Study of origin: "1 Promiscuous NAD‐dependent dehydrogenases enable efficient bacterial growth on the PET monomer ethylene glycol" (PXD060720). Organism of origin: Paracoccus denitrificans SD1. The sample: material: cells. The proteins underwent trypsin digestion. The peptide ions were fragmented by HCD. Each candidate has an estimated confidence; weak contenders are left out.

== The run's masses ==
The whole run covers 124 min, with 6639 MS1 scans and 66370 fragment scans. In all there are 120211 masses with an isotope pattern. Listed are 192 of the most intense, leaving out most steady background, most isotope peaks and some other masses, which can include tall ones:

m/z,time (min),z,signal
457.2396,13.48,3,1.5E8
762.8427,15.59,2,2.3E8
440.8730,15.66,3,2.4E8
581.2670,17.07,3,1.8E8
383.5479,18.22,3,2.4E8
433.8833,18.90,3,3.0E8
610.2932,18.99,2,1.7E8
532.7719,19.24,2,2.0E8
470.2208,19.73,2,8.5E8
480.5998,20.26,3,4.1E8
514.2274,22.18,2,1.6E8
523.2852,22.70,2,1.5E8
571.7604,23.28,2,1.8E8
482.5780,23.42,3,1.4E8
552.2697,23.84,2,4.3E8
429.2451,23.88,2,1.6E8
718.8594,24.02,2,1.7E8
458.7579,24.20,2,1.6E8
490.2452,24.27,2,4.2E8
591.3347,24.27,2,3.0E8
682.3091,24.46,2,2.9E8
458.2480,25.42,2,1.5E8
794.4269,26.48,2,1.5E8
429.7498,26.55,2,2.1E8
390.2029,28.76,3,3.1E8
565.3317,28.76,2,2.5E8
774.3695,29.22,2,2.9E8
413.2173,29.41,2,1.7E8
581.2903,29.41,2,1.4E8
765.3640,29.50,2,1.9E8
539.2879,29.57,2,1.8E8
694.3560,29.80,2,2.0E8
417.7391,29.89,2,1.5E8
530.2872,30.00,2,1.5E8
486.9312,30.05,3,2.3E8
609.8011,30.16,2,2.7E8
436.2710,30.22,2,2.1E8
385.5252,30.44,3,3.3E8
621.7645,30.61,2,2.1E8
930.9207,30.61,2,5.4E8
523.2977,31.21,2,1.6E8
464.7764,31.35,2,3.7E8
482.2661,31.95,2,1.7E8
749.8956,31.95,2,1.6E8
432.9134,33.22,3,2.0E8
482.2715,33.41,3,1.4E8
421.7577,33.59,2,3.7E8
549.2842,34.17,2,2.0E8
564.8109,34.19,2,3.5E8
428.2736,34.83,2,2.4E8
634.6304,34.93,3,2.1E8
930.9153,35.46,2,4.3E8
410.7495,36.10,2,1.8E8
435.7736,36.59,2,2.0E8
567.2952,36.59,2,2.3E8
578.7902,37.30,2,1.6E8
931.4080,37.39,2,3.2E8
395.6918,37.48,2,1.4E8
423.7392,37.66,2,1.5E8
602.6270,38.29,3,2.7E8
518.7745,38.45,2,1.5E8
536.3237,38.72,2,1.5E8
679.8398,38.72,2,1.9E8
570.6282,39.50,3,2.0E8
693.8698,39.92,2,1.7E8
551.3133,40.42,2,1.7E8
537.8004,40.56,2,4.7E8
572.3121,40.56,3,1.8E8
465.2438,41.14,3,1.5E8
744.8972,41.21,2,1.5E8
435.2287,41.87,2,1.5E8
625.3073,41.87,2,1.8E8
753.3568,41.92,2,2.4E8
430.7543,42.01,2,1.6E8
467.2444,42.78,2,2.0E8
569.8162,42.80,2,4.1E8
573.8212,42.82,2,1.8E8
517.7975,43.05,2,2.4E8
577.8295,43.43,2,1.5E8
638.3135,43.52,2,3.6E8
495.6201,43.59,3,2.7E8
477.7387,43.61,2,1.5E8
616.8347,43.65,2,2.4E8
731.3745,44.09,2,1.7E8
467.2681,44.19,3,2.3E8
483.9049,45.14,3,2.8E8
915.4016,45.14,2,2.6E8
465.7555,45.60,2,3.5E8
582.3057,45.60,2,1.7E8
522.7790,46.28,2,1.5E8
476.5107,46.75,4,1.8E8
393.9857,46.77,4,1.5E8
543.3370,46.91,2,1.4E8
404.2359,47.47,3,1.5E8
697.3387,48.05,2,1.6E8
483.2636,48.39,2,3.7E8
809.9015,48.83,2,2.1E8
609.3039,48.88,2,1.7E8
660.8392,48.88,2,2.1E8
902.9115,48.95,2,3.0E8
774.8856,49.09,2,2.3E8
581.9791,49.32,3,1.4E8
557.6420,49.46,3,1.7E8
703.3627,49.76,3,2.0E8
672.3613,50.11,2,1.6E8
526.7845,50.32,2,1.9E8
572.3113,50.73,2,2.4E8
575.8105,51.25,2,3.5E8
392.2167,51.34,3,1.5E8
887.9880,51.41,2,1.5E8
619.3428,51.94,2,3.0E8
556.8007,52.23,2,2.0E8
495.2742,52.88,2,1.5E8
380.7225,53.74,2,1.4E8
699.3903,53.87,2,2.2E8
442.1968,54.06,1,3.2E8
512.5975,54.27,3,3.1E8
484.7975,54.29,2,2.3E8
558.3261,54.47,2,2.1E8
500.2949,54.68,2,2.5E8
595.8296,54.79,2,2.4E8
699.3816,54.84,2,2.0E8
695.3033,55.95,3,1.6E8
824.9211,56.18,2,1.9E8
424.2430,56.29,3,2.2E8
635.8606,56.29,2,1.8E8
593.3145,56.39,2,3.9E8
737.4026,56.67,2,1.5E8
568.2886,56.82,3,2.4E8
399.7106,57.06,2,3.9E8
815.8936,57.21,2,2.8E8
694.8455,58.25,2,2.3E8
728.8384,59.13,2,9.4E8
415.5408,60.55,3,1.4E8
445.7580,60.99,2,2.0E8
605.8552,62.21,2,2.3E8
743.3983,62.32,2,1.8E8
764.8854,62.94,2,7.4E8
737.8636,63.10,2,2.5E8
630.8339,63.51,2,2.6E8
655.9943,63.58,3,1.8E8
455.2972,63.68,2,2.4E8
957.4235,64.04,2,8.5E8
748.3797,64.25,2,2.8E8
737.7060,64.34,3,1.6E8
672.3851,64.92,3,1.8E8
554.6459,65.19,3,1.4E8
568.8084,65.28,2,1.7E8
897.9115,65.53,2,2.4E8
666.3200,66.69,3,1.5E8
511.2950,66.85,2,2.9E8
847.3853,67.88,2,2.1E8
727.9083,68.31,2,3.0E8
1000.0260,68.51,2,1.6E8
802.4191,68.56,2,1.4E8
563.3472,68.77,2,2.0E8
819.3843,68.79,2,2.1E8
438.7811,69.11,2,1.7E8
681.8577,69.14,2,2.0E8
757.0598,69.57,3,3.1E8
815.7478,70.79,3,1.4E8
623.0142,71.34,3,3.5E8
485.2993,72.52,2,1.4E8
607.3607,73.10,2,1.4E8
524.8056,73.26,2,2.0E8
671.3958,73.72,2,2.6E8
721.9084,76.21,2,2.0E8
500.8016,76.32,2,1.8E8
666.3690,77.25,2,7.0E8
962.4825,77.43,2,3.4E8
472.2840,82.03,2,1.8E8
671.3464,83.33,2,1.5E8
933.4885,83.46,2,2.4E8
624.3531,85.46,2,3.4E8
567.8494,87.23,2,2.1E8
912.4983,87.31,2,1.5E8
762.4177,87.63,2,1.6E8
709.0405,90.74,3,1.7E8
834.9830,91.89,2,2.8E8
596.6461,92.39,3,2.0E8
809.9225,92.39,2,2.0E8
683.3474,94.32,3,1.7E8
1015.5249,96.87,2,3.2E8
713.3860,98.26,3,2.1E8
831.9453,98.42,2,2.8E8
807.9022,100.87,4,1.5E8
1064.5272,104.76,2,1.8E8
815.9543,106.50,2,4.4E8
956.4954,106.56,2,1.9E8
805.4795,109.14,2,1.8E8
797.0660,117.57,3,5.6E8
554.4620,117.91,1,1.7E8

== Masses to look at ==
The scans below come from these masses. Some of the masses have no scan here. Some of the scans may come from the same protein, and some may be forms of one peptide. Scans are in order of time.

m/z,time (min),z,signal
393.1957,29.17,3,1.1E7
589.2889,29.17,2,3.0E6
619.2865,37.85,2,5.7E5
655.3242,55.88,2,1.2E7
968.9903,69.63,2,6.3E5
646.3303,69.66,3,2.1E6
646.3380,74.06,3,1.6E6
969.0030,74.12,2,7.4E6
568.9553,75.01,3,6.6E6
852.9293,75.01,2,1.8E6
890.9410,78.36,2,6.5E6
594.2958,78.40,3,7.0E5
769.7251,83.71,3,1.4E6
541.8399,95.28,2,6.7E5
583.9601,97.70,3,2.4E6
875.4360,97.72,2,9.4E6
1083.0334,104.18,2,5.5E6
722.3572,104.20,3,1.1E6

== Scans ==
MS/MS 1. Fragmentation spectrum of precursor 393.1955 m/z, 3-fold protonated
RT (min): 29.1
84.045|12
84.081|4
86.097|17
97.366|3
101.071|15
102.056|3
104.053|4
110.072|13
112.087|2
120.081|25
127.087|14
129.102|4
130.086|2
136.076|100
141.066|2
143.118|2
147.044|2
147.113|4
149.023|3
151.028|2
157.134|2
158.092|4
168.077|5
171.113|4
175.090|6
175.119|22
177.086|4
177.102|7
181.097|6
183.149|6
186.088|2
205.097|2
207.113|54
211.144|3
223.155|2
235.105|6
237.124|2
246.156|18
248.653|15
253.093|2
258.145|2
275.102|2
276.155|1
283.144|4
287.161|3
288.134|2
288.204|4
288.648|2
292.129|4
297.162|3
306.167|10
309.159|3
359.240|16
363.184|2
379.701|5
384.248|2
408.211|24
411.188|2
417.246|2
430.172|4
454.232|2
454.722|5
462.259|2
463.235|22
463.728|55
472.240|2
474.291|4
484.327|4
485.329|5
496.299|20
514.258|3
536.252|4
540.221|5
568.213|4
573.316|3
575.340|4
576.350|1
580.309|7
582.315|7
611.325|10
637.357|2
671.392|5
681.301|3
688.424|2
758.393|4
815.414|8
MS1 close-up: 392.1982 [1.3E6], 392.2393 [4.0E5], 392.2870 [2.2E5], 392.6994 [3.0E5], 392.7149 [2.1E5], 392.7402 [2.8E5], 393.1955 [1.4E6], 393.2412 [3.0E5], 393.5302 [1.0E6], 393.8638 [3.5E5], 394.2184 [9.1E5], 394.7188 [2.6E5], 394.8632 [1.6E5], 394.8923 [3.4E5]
Match: AYQGFDHIAR
Posterior probability: 99%
From: Threonine synthase (Pden_4315, A1BA35)
Peak labels: 84.045 [Q-NH3 immonium] | 86.097 [L/I immonium] | 101.071 [Q immonium] | 110.072 [H immonium] | 112.087 [R-NH3 immonium] | 120.081 [F immonium] | 136.076 [Y immonium] | 158.092 [y1-NH3] | 175.119 [y1] | 177.102 [int GF-CO] | 186.088 [int QG] | 205.097 [int GF] | 207.113 [a2] | 235.105 [b2] | 246.156 [y2] | 248.653 [y4++] | 253.093 [int DH] | 292.129 [int YQ] | 297.162 [y5-H2O++] | 306.167 [y5++] | 359.240 [y3] | 379.701 [y6++] | 408.211 [y7++] | 463.235 [y8-H2O++] | 463.728 [y8-NH3++] | 472.240 [y8++] | 496.299 [y4] | 611.325 [y5] | 758.393 [y6] | 815.414 [y7]

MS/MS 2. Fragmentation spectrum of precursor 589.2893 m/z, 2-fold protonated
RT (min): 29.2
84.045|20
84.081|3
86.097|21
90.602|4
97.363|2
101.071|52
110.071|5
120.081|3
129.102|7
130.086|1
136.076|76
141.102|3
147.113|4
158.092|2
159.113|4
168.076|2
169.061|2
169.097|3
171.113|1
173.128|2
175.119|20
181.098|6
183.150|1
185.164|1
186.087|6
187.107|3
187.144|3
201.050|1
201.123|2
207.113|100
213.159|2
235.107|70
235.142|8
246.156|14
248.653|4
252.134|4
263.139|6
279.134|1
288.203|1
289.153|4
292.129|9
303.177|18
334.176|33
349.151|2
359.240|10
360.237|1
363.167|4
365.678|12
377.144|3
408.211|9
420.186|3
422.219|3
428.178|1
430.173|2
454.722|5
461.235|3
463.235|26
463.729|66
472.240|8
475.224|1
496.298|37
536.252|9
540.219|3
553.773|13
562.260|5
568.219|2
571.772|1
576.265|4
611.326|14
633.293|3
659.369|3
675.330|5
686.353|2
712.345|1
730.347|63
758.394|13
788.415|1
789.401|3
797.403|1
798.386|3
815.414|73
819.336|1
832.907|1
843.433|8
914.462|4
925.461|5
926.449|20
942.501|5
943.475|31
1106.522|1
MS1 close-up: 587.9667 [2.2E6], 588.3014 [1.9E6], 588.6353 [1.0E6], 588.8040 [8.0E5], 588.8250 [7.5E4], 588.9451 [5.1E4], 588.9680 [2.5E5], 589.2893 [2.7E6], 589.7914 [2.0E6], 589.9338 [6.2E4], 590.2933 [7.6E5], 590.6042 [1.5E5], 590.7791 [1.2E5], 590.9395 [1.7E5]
The same neutral mass as scan 1, in a different charge state and at about the same time. Shared peaks include that scan's y2, y3, y4, y5, y6, y7, y7++ and y8++.
Match: AYQGFDHIAR
Posterior probability: 99%
From: Threonine synthase (Pden_4315, A1BA35)
Peak labels: 84.045 [Q-NH3 immonium] | 86.097 [L/I immonium] | 101.071 [Q immonium] | 110.071 [H immonium] | 120.081 [F immonium] | 136.076 [Y immonium] | 158.092 [y1-NH3] | 175.119 [y1] | 186.087 [int QG] | 207.113 [a2] | 235.107 [b2] | 246.156 [y2] | 292.129 [int YQ] | 349.151 [int YQG] | 359.240 [y3] | 363.167 [b3] | 408.211 [y7++] | 420.186 [b4] | 463.235 [y8-H2O++] | 463.729 [y8-NH3++] | 472.240 [y8++] | 496.298 [y4] | 553.773 [y9++] | 611.326 [y5] | 758.394 [y6] | 797.403 [y7-H2O] | 798.386 [y7-NH3] | 815.414 [y7] | 819.336 [b7] | 925.461 [y8-H2O] | 926.449 [y8-NH3] | 943.475 [y8]
Likely also present: AYVLPASGDQR [z=2] - 303.177 [y2] | 334.176 [b3] | 475.224 [y4] | 562.260 [y5] | 633.293 [y6] | 730.347 [y7] | 843.433 [y8] | 942.501 [y9]

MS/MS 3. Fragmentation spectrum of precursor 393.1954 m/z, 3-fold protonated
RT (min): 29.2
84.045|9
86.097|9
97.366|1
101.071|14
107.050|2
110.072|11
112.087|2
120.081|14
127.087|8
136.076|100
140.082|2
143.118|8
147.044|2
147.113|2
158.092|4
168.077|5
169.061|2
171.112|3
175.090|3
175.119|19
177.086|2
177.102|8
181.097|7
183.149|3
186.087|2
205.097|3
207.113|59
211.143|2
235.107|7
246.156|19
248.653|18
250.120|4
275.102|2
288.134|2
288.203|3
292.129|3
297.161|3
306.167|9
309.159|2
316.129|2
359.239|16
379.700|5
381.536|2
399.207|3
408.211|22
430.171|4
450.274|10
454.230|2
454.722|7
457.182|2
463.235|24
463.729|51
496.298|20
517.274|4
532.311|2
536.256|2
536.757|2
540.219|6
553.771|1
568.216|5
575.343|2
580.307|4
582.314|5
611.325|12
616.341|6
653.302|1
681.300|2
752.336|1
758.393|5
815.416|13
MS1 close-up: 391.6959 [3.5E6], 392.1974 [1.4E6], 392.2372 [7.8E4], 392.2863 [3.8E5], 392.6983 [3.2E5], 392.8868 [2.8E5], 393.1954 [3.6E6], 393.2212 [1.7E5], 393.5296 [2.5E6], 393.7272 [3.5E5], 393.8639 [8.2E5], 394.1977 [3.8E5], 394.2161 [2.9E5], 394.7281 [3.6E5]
Same precursor as scan 1 and at about the same time. Shared peaks include that scan's y4, y4++, y5, y5++, y6, y6++, y7 and y7++.
Match: AYQGFDHIAR
Posterior probability: 99%
From: Threonine synthase (Pden_4315, A1BA35)
Peak labels: 84.045 [Q-NH3 immonium] | 86.097 [L/I immonium] | 101.071 [Q immonium] | 110.072 [H immonium] | 112.087 [R-NH3 immonium] | 120.081 [F immonium] | 136.076 [Y immonium] | 158.092 [y1-NH3] | 175.119 [y1] | 177.102 [int GF-CO] | 186.087 [int QG] | 205.097 [int GF] | 207.113 [a2] | 235.107 [b2] | 246.156 [y2] | 248.653 [y4++] | 292.129 [int YQ] | 297.161 [y5-H2O++] | 306.167 [y5++] | 359.239 [y3] | 379.700 [y6++] | 399.207 [y7-H2O++] | 408.211 [y7++] | 457.182 [int GFDH] | 463.235 [y8-H2O++] | 463.729 [y8-NH3++] | 496.298 [y4] | 553.771 [y9++] | 611.325 [y5] | 758.393 [y6] | 815.416 [y7]

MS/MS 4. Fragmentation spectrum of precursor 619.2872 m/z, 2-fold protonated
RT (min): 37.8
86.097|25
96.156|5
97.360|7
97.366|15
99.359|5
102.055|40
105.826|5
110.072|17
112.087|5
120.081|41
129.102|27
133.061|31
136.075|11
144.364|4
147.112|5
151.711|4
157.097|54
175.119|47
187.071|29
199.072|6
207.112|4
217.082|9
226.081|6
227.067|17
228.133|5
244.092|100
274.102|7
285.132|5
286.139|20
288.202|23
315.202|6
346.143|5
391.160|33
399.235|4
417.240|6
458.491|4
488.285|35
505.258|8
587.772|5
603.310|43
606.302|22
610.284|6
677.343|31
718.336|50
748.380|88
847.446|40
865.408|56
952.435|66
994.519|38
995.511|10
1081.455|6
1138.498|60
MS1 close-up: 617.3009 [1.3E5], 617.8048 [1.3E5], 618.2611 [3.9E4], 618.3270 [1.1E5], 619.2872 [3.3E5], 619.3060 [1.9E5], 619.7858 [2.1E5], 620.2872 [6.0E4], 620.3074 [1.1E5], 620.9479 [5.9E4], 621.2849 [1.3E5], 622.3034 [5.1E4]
Match: VGESFDDAELR
Posterior probability: 99%
From: Threonine synthase (Pden_4315, A1BA35)
Peak labels: 86.097 [L/I immonium] | 102.055 [E immonium] | 112.087 [R-NH3 immonium] | 120.081 [F immonium] | 129.102 [a2] | 157.097 [b2] | 175.119 [y1] | 187.071 [int GE] | 199.072 [int ES-H2O] | 217.082 [int ES] | 274.102 [int GES] | 286.139 [b3] | 288.202 [y2] | 399.235 [y3-H2O] | 417.240 [y3] | 488.285 [y4] | 603.310 [y5] | 610.284 [precursor-H2O++] | 718.336 [y6] | 865.408 [y7] | 952.435 [y8] | 1138.498 [y10]

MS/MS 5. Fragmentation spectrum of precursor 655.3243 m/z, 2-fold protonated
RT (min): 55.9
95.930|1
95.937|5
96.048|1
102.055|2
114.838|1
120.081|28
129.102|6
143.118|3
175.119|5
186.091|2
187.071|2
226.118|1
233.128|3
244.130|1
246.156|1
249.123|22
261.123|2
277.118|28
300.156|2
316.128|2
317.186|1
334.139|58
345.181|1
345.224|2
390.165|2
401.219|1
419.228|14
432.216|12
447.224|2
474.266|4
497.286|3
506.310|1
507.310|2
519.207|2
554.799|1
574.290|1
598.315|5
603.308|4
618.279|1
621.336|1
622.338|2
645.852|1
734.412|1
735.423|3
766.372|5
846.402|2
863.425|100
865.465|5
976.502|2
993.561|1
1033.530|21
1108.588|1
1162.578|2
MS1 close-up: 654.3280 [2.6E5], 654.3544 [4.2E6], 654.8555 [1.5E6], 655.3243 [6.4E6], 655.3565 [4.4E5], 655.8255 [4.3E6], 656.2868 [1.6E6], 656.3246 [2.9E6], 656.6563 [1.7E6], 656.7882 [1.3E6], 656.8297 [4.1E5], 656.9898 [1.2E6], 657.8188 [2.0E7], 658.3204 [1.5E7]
Match: FEGLPYEEVAR
Posterior probability: 99%
From: Threonine synthase (Pden_4315, A1BA35)
Peak labels: 102.055 [E immonium] | 120.081 [F immonium] | 175.119 [y1] | 187.071 [int EG] | 233.128 [int PY-CO] | 246.156 [y2] | 249.123 [a2] | 261.123 [int PY] | 277.118 [b2] | 300.156 [int EGL] | 316.128 [b3-H2O] | 334.139 [b3] | 345.224 [y3] | 390.165 [int PYE] | 419.228 [a4] | 432.216 [y7++] | 447.224 [b4] | 474.266 [y4] | 519.207 [int PYEE] | 603.308 [y5] | 618.279 [int PYEEV] | 766.372 [y6] | 846.402 [y7-NH3] | 863.425 [y7] | 976.502 [y8] | 1033.530 [y9] | 1162.578 [y10]

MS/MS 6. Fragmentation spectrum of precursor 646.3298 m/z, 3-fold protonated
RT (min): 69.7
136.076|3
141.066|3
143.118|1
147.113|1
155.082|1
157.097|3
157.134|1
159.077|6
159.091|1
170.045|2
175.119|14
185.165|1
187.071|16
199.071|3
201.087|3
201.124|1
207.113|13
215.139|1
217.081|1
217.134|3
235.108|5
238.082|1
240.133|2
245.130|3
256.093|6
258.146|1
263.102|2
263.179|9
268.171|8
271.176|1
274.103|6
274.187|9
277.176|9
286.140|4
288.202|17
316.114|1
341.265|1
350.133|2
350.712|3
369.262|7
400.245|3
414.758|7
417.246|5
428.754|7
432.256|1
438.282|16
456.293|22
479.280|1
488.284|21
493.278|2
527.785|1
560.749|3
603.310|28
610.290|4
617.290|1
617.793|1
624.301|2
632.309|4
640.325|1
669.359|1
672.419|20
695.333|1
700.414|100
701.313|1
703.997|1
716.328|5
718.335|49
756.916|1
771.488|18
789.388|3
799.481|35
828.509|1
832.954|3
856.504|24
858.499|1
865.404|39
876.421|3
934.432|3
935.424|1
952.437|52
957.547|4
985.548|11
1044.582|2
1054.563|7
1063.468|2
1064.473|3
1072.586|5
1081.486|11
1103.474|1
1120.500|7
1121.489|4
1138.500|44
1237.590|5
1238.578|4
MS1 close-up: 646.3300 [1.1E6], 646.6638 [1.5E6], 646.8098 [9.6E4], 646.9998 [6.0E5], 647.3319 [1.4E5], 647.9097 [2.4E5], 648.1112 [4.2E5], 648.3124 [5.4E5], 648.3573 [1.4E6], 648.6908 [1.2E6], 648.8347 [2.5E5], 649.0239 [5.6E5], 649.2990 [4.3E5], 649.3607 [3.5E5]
Against scan 4, the neutral mass is about 699.41 Da heavier. Recurring here: scan 4's y2, y3, y4, y5, y6, y7, y8 and y10. Moved by the same mass: scan 4's b2 to 856.504 (b8 here), b3 to 985.548 (b9 here).
Match: RVISPFVGESFDDAELR
Posterior probability: 99%
From: Threonine synthase (Pden_4315, A1BA35)
Peak labels: 157.097 [int VG] | 159.077 [int GE-CO] | 175.119 [y1] | 187.071 [int GE] | 199.071 [int ES-H2O] | 201.087 [int AE] | 201.124 [int IS] | 207.113 [int SF-CO] | 217.081 [int ES] | 217.134 [int PF-CO] | 235.108 [int SF] | 245.130 [int PF] | 256.093 [int GES-H2O] | 263.102 [int FD] | 268.171 [b5-H2O++] | 271.176 [y2-NH3] | 274.103 [int GES] | 277.176 [b5++] | 286.140 [int VGE] | 288.202 [y2] | 316.114 [int DAE] | 341.265 [a3] | 350.133 [int SFD] | 350.712 [b6++] | 369.262 [b3] | 400.245 [b7++] | 417.246 [y3] | 428.754 [b8++] | 438.282 [b4-H2O] | 456.293 [b4] | 488.284 [y4] | 493.278 [b9++] | 527.785 [b10-H2O++] | 560.749 [y10-H2O++] | 603.310 [y5] | 610.290 [y11-H2O++] | 617.290 [int PFVGES] | 640.325 [precursor-H2O+++] | 672.419 [a6] | 700.414 [b6] | 701.313 [y6-NH3] | 718.335 [y6] | 771.488 [a7] | 799.481 [b7] | 828.509 [a8] | 856.504 [b8] | 865.404 [y7] | 934.432 [y8-H2O] | 952.437 [y8] | 957.547 [a9] | 985.548 [b9] | 1044.582 [a10] | 1054.563 [b10-H2O] | 1063.468 [y9-H2O] | 1064.473 [y9-H2O M+1] | 1072.586 [b10] | 1081.486 [y9] | 1120.500 [y10-H2O] | 1138.500 [y10]

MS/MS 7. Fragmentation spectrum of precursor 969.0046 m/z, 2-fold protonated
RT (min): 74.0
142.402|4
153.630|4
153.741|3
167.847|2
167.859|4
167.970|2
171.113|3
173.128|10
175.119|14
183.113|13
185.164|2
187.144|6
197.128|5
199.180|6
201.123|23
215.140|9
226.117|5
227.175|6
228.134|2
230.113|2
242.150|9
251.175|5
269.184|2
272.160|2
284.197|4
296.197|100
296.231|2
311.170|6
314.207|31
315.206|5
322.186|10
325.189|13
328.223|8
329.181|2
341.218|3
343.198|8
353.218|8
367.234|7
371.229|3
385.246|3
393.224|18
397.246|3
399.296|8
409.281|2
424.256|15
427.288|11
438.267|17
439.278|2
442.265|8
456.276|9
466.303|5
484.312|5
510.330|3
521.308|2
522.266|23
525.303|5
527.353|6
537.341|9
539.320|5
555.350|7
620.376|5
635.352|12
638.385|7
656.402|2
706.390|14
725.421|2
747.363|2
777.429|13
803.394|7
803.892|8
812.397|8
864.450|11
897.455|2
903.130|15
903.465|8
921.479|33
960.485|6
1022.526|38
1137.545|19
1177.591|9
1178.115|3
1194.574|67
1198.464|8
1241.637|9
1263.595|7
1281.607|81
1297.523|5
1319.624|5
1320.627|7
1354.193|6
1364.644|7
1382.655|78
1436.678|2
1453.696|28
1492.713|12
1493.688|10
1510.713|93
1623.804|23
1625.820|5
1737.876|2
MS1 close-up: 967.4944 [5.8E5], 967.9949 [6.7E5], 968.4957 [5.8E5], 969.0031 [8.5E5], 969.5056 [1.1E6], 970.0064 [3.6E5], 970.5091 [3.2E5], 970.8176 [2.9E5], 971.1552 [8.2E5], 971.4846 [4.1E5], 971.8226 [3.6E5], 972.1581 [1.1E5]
Match: VTILGATSGDTGSAAIEAFR
Posterior probability: 99%
From: Threonine synthase (Pden_4315, A1BA35)
Peak labels: 171.113 [int LG] | 173.128 [a2] | 175.119 [y1] | 183.113 [b2-H2O] | 187.144 [int TI-CO] | 197.128 [int TI-H2O] | 199.180 [int IL-CO] | 201.123 [b2] | 215.140 [int TI] | 227.175 [int IL] | 230.113 [int GAT] | 242.150 [int LGA] | 284.197 [int ILG] | 296.197 [b3-H2O] | 314.207 [b3] | 322.186 [y2] | 328.223 [int TIL] | 343.198 [int LGAT] | 385.246 [int TILG] | 393.224 [y3] | 399.296 [a4] | 409.281 [b4-H2O] | 427.288 [b4] | 466.303 [b5-H2O] | 484.312 [b5] | 522.266 [y4] | 527.353 [a6] | 537.341 [b6-H2O] | 555.350 [b6] | 635.352 [y5] | 638.385 [b7-H2O] | 656.402 [b7] | 706.390 [y6] | 725.421 [b8-H2O] | 777.429 [y7] | 803.394 [y17-H2O++] | 803.892 [y17-NH3++] | 812.397 [y17++] | 864.450 [y8] | 903.465 [y9-H2O] | 921.479 [y9] | 960.485 [precursor-NH3++] | 1022.526 [y10] | 1137.545 [y11] | 1194.574 [y12] | 1263.595 [y13-H2O] | 1281.607 [y13] | 1364.644 [y14-H2O] | 1382.655 [y14] | 1436.678 [y15-NH3] | 1453.696 [y15] | 1492.713 [y16-H2O] | 1493.688 [y16-NH3] | 1510.713 [y16] | 1623.804 [y17]

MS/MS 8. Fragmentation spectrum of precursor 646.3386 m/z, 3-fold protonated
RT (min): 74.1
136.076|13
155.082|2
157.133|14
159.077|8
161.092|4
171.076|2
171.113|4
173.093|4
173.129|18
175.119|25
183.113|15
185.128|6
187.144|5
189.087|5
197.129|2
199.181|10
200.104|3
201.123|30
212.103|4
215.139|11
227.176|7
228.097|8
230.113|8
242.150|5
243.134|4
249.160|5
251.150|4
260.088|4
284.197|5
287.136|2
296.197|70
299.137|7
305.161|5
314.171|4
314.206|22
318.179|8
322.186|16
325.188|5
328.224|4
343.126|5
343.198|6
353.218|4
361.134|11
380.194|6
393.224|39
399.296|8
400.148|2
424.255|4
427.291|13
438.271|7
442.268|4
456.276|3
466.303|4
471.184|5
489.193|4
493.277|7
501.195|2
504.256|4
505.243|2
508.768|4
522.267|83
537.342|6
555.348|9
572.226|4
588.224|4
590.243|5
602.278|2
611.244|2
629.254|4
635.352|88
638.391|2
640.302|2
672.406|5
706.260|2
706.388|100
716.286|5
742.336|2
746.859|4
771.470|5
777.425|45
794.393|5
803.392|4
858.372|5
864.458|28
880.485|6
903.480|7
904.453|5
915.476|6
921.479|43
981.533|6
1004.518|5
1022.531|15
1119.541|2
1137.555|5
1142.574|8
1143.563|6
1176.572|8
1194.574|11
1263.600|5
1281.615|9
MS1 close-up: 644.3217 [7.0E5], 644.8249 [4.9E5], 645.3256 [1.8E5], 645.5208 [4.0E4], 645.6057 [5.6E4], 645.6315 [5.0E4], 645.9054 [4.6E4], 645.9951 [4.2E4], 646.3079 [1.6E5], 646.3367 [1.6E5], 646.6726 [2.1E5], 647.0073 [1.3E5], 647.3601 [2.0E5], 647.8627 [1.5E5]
The same neutral mass as scan 7, at another charge and at about the same time. The peaks in common include that scan's y6, y7, y8, y9, y10, y11, y12 and y13.
Match: VTILGATSGDTGSAAIEAFR
Posterior probability: 99%
From: Threonine synthase (Pden_4315, A1BA35)
Peak labels: 155.082 [int AT-H2O] | 157.133 [int AI-CO] | 159.077 [int TG] | 161.092 [int TS-CO] | 171.076 [int TS-H2O] | 171.113 [int LG] | 173.093 [int AT] | 173.129 [a2] | 175.119 [y1] | 183.113 [b2-H2O] | 185.128 [int AI] | 187.144 [int TI-CO] | 189.087 [int TS] | 197.129 [int TI-H2O] | 199.181 [int IL-CO] | 201.123 [b2] | 212.103 [int GAT-H2O] | 215.139 [int TI] | 227.176 [int IL] | 230.113 [int GAT] | 242.150 [int LGA] | 243.134 [int IE] | 260.088 [int SGD] | 284.197 [int ILG] | 287.136 [int GSAA] | 296.197 [b3-H2O] | 305.161 [y2-NH3] | 314.171 [int AIE] | 314.206 [b3] | 318.179 [y5++] | 322.186 [y2] | 328.224 [int TIL] | 343.198 [int LGAT] | 361.134 [int TSGD] | 393.224 [y3] | 399.296 [a4] | 427.291 [b4] | 466.303 [b5-H2O] | 504.256 [y4-H2O] | 505.243 [y4-NH3] | 522.267 [y4] | 537.342 [b6-H2O] | 555.348 [b6] | 635.352 [y5] | 638.391 [b7-H2O] | 706.388 [y6] | 746.859 [y16-H2O++] | 777.425 [y7] | 803.392 [y17-H2O++] | 864.458 [y8] | 904.453 [y9-NH3] | 915.476 [b10] | 921.479 [y9] | 1004.518 [y10-H2O] | 1022.531 [y10] | 1119.541 [y11-H2O] | 1137.555 [y11] | 1142.574 [b13-H2O] | 1176.572 [y12-H2O] | 1194.574 [y12] | 1263.600 [y13-H2O] | 1281.615 [y13]

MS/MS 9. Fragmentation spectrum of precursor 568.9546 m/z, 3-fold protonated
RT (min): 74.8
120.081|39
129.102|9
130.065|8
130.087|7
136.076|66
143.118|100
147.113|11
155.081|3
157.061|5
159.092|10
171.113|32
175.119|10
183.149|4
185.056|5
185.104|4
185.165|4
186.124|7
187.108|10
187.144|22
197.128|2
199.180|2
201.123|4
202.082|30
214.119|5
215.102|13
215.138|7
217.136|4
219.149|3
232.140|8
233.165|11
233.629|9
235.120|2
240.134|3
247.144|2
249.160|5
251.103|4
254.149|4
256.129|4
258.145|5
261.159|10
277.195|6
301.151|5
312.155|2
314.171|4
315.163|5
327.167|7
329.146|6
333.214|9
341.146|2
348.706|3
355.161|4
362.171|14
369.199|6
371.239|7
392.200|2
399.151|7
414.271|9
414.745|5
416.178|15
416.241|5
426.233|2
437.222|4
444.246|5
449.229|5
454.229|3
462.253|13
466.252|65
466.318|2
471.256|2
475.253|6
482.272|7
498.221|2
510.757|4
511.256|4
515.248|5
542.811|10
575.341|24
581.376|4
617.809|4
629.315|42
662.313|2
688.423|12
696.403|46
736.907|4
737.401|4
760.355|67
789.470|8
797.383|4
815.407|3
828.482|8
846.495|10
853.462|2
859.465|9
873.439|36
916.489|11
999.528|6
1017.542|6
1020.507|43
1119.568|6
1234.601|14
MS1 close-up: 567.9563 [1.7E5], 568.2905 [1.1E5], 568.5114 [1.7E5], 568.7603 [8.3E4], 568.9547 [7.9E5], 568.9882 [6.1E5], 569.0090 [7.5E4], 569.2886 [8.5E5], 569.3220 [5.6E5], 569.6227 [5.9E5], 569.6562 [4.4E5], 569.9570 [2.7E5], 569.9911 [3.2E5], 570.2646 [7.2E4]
Match: GLSNVDVFIMYPHGR
Posterior probability: 99%
From: Threonine synthase (Pden_4315, A1BA35)
Peak labels: 120.081 [F immonium] | 136.076 [Y immonium] | 143.118 [a2] | 171.113 [b2] | 175.119 [y1] | 185.104 [y3++] | 186.124 [int NV-CO] | 187.108 [int VD-CO] | 201.123 [int LS] | 202.082 [int SN] | 214.119 [int NV] | 215.102 [int VD] | 219.149 [int VF-CO] | 232.140 [y2] | 233.165 [int FI-CO] | 233.629 [y4++] | 235.120 [int PH] | 240.134 [b3-H2O] | 247.144 [int VF] | 258.145 [b3] | 261.159 [int FI] | 301.151 [int SNV] | 314.171 [int VDV] | 315.163 [y5++] | 329.146 [int NVD] | 355.161 [b4-NH3] | 362.171 [int DVF] | 369.199 [y3] | 392.200 [int FIM] | 416.178 [int SNVD] | 437.222 [y7++] | 449.229 [y4-NH3] | 454.229 [b5-NH3] | 466.252 [y4] | 471.256 [b5] | 475.253 [int DVFI] | 510.757 [y8++] | 511.256 [y8++ M+1] | 617.809 [y10++] | 629.315 [y5] | 760.355 [y6] | 873.439 [y7] | 1020.507 [y8] | 1119.568 [y9] | 1234.601 [y10]
Likely also present: TLRPIDYGTLIESVK [z=3] - 147.113 [y1] | 215.138 [b2] | 333.214 [y3] | 371.239 [b3] | 462.253 [y4] | 575.341 [y5] | 581.376 [b5] | 688.423 [y6] | 696.403 [b6] | 789.470 [y7] | 846.495 [y8] | 859.465 [b7] | 916.489 [b8] | 1017.542 [b9]

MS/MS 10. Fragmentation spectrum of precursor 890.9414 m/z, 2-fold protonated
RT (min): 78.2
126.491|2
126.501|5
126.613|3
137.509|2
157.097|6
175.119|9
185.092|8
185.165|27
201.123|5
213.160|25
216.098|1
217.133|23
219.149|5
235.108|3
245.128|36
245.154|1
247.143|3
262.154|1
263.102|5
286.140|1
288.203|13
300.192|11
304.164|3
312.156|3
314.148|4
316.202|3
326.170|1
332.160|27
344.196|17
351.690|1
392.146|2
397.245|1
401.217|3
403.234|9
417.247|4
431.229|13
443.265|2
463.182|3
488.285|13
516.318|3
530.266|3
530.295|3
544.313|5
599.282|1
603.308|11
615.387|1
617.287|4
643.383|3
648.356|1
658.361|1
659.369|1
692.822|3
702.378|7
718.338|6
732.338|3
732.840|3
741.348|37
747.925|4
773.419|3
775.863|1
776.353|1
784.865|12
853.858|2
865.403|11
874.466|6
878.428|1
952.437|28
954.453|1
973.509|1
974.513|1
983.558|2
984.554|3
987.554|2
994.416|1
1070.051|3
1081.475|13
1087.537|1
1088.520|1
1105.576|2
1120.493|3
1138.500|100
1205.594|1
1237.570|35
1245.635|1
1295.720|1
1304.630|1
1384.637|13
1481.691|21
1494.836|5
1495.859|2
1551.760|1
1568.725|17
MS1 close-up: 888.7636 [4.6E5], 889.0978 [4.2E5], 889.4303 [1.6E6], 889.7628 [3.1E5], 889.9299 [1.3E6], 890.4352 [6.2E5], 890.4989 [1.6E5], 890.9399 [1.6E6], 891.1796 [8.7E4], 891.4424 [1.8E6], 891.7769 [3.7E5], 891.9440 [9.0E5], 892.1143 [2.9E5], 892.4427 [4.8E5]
Relative to scan 6, the neutral mass is about 156.10 Da lighter. The peaks in common include scan 6's y3, y4, y5, y6, y7, y8, y9 and y10. Shifted by that mass: that scan's b3 to 213.160 (b2 here), b4 to 300.192 (b3 here), b6 to 544.313 (b5 here), b7 to 643.383 (b6 here).
Match: VISPFVGESFDDAELR
Posterior probability: 99%
From: Threonine synthase (Pden_4315, A1BA35)
Peak labels: 157.097 [int VG] | 175.119 [y1] | 185.092 [int SP] | 185.165 [a2] | 201.123 [int IS] | 213.160 [b2] | 217.133 [int PF-CO] | 219.149 [int FV-CO] | 235.108 [int SF] | 245.128 [int PF] | 247.143 [int FV] | 263.102 [int FD] | 286.140 [int VGE] | 288.203 [y2] | 300.192 [b3] | 304.164 [int FVG] | 314.148 [int SPF-H2O] | 332.160 [int SPF] | 344.196 [int PFV] | 397.245 [b4] | 401.217 [int PFVG] | 417.247 [y3] | 431.229 [int SPFV] | 488.285 [y4] | 516.318 [a5] | 544.313 [b5] | 603.308 [y5] | 615.387 [a6] | 643.383 [b6] | 692.822 [y12++] | 718.338 [y6] | 732.338 [y13-H2O++] | 732.840 [y13-NH3++] | 741.348 [y13++] | 775.863 [y14-H2O++] | 776.353 [y14-NH3++] | 784.865 [y14++] | 865.403 [y7] | 952.437 [y8] | 1081.475 [y9] | 1120.493 [y10-H2O] | 1138.500 [y10] | 1237.570 [y11] | 1384.637 [y12] | 1481.691 [y13] | 1568.725 [y14]

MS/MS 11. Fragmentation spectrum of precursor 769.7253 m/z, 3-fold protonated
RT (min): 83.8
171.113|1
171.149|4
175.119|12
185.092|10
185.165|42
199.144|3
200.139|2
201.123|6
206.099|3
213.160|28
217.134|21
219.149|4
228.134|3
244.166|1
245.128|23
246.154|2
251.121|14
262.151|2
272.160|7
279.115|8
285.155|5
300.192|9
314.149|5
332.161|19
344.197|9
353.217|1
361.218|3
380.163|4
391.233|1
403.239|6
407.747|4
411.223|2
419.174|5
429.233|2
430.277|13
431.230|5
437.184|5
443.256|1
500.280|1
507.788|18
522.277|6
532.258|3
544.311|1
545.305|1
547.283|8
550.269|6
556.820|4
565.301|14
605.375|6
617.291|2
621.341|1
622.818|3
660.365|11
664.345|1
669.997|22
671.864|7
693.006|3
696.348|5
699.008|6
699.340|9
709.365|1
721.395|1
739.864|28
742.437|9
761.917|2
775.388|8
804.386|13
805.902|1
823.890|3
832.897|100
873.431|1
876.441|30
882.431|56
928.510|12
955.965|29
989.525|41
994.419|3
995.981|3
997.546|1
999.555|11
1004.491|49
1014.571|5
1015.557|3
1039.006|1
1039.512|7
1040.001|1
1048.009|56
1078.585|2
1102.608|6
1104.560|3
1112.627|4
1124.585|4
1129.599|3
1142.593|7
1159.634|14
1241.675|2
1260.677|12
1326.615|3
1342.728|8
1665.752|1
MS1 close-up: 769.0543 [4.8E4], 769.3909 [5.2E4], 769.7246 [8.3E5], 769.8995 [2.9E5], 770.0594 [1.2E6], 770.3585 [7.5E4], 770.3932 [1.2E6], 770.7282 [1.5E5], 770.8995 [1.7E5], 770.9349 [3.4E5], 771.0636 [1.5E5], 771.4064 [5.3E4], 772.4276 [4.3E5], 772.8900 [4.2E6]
Against scan 10, this peptide measures about 526.29 Da heavier. Shared peaks include scan 10's b2, b3, b5 and y1. Moved by the same mass, divided by the ion's charge: that scan's y4 to 1014.571 (y9 here), y5 to 1129.599 (y10 here), y12++ to 955.965 (y17++ here), y13++ to 1004.491 (y18++ here), y14++ to 1048.009 (y19++ here).
Match: VISPFVGESFDDAELRDAIAR
Posterior probability: 99%
From: Threonine synthase (Pden_4315, A1BA35)
Peak labels: 175.119 [y1] | 185.092 [int SP] | 185.165 [a2] | 201.123 [int IS] | 213.160 [b2] | 217.134 [int PF-CO] | 245.128 [int PF] | 246.154 [y2] | 300.192 [b3] | 314.149 [int SPF-H2O] | 332.161 [int SPF] | 344.197 [int PFV] | 407.747 [y7++] | 430.277 [y4] | 431.230 [int SPFV] | 507.788 [y9++] | 544.311 [b5] | 545.305 [y5] | 565.301 [y10++] | 617.291 [int PFVGES] | 622.818 [y11++] | 669.997 [y18+++] | 696.348 [y12++] | 699.008 [y19+++] | 699.340 [y19+++ M+1] | 739.864 [y13++] | 804.386 [y14++] | 823.890 [y15-H2O++] | 832.897 [y15++] | 882.431 [y16++] | 955.965 [y17++] | 995.981 [y18-NH3++] | 997.546 [y9-NH3] | 1004.491 [y18++] | 1014.571 [y9] | 1039.006 [y19-H2O++] | 1048.009 [y19++] | 1129.599 [y10]

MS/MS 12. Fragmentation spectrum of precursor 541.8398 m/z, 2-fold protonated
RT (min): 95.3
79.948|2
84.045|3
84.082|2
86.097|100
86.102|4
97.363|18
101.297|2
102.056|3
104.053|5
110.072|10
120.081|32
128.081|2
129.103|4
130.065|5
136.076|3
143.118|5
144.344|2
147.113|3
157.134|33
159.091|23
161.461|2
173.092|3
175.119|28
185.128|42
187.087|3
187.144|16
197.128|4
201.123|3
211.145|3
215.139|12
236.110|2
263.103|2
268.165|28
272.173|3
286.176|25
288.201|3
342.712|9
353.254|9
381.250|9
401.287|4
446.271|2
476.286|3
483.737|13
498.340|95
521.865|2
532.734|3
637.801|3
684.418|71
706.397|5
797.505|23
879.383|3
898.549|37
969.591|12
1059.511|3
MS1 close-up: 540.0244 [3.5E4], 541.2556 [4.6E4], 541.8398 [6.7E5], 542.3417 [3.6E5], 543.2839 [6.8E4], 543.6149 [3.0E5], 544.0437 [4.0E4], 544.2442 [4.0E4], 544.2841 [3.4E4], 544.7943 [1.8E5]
Match: LATLWPLLR
Posterior probability: 99%
From: Auxin Efflux Carrier (Pden_2559, A1B552)
Peak labels: 86.097 [L/I immonium] | 157.134 [a2] | 159.091 [W immonium] | 173.092 [int AT] | 175.119 [y1] | 185.128 [b2] | 187.144 [int TL-CO] | 197.128 [int TL-H2O] | 211.145 [int PL] | 215.139 [int TL] | 268.165 [b3-H2O] | 286.176 [b3] | 288.201 [y2] | 342.712 [y5++] | 381.250 [b4-H2O] | 401.287 [y3] | 498.340 [y4] | 684.418 [y5] | 797.505 [y6] | 898.549 [y7] | 969.591 [y8]

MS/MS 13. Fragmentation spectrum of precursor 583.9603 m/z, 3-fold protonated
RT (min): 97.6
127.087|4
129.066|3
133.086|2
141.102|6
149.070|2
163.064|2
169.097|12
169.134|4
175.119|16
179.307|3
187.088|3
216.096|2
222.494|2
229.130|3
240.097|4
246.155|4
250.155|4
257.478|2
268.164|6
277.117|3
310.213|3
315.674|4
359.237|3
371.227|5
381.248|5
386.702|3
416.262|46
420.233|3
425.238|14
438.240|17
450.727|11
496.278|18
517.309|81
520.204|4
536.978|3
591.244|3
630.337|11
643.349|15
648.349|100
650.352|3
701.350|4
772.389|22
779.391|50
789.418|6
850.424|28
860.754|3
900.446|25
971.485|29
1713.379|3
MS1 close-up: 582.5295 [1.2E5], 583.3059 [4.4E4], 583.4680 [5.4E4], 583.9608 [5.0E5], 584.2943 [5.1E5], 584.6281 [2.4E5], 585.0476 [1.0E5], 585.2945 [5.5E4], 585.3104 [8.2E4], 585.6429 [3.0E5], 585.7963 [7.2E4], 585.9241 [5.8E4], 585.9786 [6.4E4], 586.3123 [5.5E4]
Match: APVLDFEQAMMTGLAR
Posterior probability: 99%
From: Threonine synthase (Pden_4315, A1BA35)
Peak labels: 141.102 [a2] | 169.097 [b2] | 175.119 [y1] | 229.130 [y2-NH3] | 246.155 [y2] | 250.155 [b3-H2O] | 268.164 [b3] | 277.117 [int FE] | 310.213 [int PVL] | 315.674 [y6-H2O++] | 359.237 [y3] | 381.248 [b4] | 416.262 [y4] | 425.238 [int PVLD] | 496.278 [b5] | 517.309 [y5] | 520.204 [int DFEQ] | 630.337 [y6-H2O] | 643.349 [b6] | 648.349 [y6] | 701.350 [int PVLDFE] | 772.389 [b7] | 779.391 [y7] | 850.424 [y8] | 900.446 [b8] | 971.485 [b9]

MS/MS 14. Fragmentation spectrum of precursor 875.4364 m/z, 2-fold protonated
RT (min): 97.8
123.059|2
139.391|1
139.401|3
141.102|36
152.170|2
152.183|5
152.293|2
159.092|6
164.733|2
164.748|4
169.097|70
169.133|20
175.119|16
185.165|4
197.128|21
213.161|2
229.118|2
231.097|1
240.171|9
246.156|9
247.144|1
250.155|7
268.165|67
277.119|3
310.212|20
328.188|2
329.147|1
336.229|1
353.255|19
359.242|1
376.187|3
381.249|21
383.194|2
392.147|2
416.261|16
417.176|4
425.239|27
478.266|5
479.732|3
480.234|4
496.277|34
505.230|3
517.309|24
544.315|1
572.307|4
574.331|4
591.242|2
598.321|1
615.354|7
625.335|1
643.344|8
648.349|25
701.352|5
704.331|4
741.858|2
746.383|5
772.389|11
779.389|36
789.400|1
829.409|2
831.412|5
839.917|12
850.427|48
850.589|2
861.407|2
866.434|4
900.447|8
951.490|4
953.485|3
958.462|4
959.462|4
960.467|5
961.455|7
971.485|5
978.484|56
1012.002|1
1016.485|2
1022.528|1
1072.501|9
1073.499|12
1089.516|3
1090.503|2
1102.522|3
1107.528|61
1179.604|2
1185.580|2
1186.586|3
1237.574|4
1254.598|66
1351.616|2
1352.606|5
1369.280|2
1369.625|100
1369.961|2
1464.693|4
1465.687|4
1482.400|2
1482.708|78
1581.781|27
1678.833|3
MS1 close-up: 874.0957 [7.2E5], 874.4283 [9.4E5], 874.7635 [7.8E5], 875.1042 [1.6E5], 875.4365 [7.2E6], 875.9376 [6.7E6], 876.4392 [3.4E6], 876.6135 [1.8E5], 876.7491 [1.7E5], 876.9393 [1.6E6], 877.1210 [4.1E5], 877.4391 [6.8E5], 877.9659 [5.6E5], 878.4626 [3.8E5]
Same neutral mass as scan 13, at another charge and at about the same time. The peaks in common include scan 13's y1, y2, y3, y4, y5, y6, y7 and y8.
Match: APVLDFEQAMMTGLAR
Posterior probability: 99%
From: Threonine synthase (Pden_4315, A1BA35)
Peak labels: 141.102 [a2] | 169.097 [b2] | 169.133 [int PV-CO] | 175.119 [y1] | 185.165 [int VL-CO] | 197.128 [int PV] | 213.161 [int VL] | 229.118 [int LD] | 240.171 [a3] | 246.156 [y2] | 250.155 [b3-H2O] | 268.165 [b3] | 277.119 [int FE] | 310.212 [int PVL] | 328.188 [int VLD] | 329.147 [int EQA] | 353.255 [a4] | 359.242 [y3] | 376.187 [int LDF] | 381.249 [b4] | 392.147 [int DFE] | 416.261 [y4] | 425.239 [int PVLD] | 478.266 [b5-H2O] | 496.277 [b5] | 505.230 [int LDFE] | 517.309 [y5] | 572.307 [int PVLDF] | 615.354 [a6] | 625.335 [b6-H2O] | 643.344 [b6] | 648.349 [y6] | 701.352 [int PVLDFE] | 741.858 [y13++] | 772.389 [b7] | 779.389 [y7] | 831.412 [y15-NH3++] | 839.917 [y15++] | 850.427 [y8] | 866.434 [precursor-H2O++] | 900.447 [b8] | 960.467 [y9-H2O] | 961.455 [y9-NH3] | 971.485 [b9] | 978.484 [y9] | 1089.516 [y10-H2O] | 1090.503 [y10-NH3] | 1102.522 [b10] | 1107.528 [y10] | 1237.574 [y11-NH3] | 1254.598 [y11] | 1351.616 [y12-H2O] | 1352.606 [y12-NH3] | 1369.625 [y12] | 1464.693 [y13-H2O] | 1465.687 [y13-NH3] | 1482.708 [y13] | 1581.781 [y14] | 1678.833 [y15]

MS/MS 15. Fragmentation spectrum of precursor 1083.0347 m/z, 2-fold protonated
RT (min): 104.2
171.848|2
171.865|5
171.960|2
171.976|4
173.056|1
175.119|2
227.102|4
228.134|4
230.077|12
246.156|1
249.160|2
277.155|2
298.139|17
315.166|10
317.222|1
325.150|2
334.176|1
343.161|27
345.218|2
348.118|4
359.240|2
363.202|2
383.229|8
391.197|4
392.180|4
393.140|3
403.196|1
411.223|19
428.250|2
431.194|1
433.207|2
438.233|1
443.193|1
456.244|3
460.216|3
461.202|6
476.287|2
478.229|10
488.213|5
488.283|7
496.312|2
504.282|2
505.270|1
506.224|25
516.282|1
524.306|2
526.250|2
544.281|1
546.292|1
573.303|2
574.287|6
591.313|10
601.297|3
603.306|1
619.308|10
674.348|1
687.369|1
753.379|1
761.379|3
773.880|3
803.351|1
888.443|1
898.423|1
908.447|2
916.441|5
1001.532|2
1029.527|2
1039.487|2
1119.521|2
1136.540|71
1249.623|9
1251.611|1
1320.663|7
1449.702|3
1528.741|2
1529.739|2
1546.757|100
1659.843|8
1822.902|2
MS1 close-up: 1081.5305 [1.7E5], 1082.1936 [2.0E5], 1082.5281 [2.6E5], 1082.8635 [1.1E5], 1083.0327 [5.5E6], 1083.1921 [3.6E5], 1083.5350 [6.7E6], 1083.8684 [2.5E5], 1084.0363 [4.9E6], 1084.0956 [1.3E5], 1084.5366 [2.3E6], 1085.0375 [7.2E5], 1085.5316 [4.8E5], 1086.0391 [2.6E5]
Match: DGGLYLPEAIPMFSADEIAR
Posterior probability: 99%
From: Threonine synthase (Pden_4315, A1BA35)
Peak labels: 173.056 [b2] | 175.119 [y1] | 227.102 [int PE] | 228.134 [int GGL] | 230.077 [b3] | 246.156 [y2] | 249.160 [int LY-CO] | 277.155 [int LY] | 298.139 [int PEA] | 315.166 [a4] | 325.150 [b4-H2O] | 334.176 [int GLY] | 343.161 [b4] | 359.240 [y3] | 391.197 [int GGLY] | 411.223 [int LPEA] | 478.229 [a5] | 488.213 [b5-H2O] | 488.283 [y4] | 506.224 [b5] | 591.313 [a6] | 601.297 [b6-H2O] | 603.306 [y5] | 619.308 [b6] | 674.348 [y6] | 761.379 [y7] | 773.880 [y14++] | 888.443 [a9] | 898.423 [b9-H2O] | 908.447 [y8] | 916.441 [b9] | 1001.532 [a10] | 1029.527 [b10] | 1039.487 [y9] | 1119.521 [y10-NH3] | 1136.540 [y10] | 1249.623 [y11] | 1320.663 [y12] | 1449.702 [y13] | 1528.741 [y14-H2O] | 1529.739 [y14-NH3] | 1546.757 [y14] | 1659.843 [y15] | 1822.902 [y16]

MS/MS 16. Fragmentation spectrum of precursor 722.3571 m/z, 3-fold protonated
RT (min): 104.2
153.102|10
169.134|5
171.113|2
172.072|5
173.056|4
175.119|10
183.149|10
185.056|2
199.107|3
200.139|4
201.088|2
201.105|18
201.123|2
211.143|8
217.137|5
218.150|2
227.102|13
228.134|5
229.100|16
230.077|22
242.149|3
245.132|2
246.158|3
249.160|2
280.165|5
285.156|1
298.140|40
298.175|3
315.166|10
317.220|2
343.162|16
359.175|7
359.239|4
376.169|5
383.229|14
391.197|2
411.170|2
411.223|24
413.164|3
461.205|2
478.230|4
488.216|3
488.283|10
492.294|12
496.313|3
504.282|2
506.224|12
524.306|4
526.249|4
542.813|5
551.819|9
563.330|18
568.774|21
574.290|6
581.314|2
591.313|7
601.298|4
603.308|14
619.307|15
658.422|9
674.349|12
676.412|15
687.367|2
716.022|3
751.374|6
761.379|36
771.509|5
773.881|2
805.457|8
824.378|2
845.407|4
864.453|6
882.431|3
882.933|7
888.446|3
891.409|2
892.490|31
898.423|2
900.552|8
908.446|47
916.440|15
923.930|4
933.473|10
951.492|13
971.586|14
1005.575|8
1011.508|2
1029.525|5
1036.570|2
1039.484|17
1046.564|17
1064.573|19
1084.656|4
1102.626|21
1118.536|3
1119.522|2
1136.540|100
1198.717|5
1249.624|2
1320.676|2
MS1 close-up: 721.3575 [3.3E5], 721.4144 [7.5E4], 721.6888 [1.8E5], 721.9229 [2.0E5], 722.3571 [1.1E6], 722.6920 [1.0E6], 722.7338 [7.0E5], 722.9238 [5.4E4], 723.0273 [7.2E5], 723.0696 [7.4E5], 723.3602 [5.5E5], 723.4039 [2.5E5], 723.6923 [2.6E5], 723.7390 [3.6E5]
The same neutral mass as scan 15, in a different charge state and at about the same time. The peaks in common include that scan's y5, y6, y7, y8, y9, y10, y11 and y14++.
Match: DGGLYLPEAIPMFSADEIAR
Posterior probability: 99%
From: Threonine synthase (Pden_4315, A1BA35)
Peak labels: 173.056 [b2] | 175.119 [y1] | 183.149 [int LP-CO] | 199.107 [int PE-CO] | 201.088 [int EA] | 201.105 [int PM-CO] | 211.143 [int LP] | 227.102 [int PE] | 228.134 [int GGL] | 229.100 [int PM] | 230.077 [b3] | 246.158 [y2] | 298.140 [int PEA] | 315.166 [a4] | 343.162 [b4] | 359.239 [y3] | 376.169 [int PMF] | 391.197 [int GGLY] | 411.223 [int LPEA] | 478.230 [a5] | 488.216 [b5-H2O] | 488.283 [y4] | 506.224 [b5] | 568.774 [y10++] | 591.313 [a6] | 601.298 [b6-H2O] | 603.308 [y5] | 619.307 [b6] | 674.349 [y6] | 761.379 [y7] | 773.881 [y14++] | 845.407 [b8] | 888.446 [a9] | 898.423 [b9-H2O] | 908.446 [y8] | 916.440 [b9] | 1011.508 [b10-H2O] | 1029.525 [b10] | 1039.484 [y9] | 1118.536 [y10-H2O] | 1119.522 [y10-NH3] | 1136.540 [y10] | 1249.624 [y11]
Likely also present: IGAVASHDISLPLSEIAGFIR [z=3] - 171.113 [b2] | 242.149 [b3] | 492.294 [y4] | 563.330 [y5] | 676.412 [y6] | 751.374 [b8] | 805.457 [y7] | 864.453 [b9] | 892.490 [y8] | 951.492 [b10] | 1005.575 [y9] | 1064.573 [b11] | 1102.626 [y10]

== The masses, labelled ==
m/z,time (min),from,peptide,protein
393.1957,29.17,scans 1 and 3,AYQGFDHIAR,Threonine synthase (A1BA35)
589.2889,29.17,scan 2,AYQGFDHIAR,Threonine synthase (A1BA35)
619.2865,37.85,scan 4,VGESFDDAELR,Threonine synthase (A1BA35)
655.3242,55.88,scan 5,FEGLPYEEVAR,Threonine synthase (A1BA35)
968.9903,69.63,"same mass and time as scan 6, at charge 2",RVISPFVGESFDDAELR,Threonine synthase (A1BA35)
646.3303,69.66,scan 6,RVISPFVGESFDDAELR,Threonine synthase (A1BA35)
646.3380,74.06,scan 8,VTILGATSGDTGSAAIEAFR,Threonine synthase (A1BA35)
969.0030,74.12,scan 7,VTILGATSGDTGSAAIEAFR,Threonine synthase (A1BA35)
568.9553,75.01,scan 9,GLSNVDVFIMYPHGR,Threonine synthase (A1BA35)
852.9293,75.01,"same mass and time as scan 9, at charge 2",GLSNVDVFIMYPHGR,Threonine synthase (A1BA35)
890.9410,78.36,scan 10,VISPFVGESFDDAELR,Threonine synthase (A1BA35)
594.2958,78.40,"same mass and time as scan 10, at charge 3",VISPFVGESFDDAELR,Threonine synthase (A1BA35)
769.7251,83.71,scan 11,VISPFVGESFDDAELRDAIAR,Threonine synthase (A1BA35)
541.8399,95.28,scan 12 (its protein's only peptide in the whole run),LATLWPLLR,Auxin Efflux Carrier (A1B552) (rests on one peptide)
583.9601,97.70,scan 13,APVLDFEQAMMTGLAR,Threonine synthase (A1BA35)
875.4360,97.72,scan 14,APVLDFEQAMMTGLAR,Threonine synthase (A1BA35)
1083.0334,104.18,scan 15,DGGLYLPEAIPMFSADEIAR,Threonine synthase (A1BA35)
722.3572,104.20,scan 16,DGGLYLPEAIPMFSADEIAR,Threonine synthase (A1BA35)

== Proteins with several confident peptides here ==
- Scans 1, 2, 3, 4, 5, 6, 7, 8, 9, 10, 11, 13, 14, 15 and 16: 10 peptides of Threonine synthase (Pden_4315, A1BA35). These scans cover residues 10-88 and 134-168 of its 462 residues.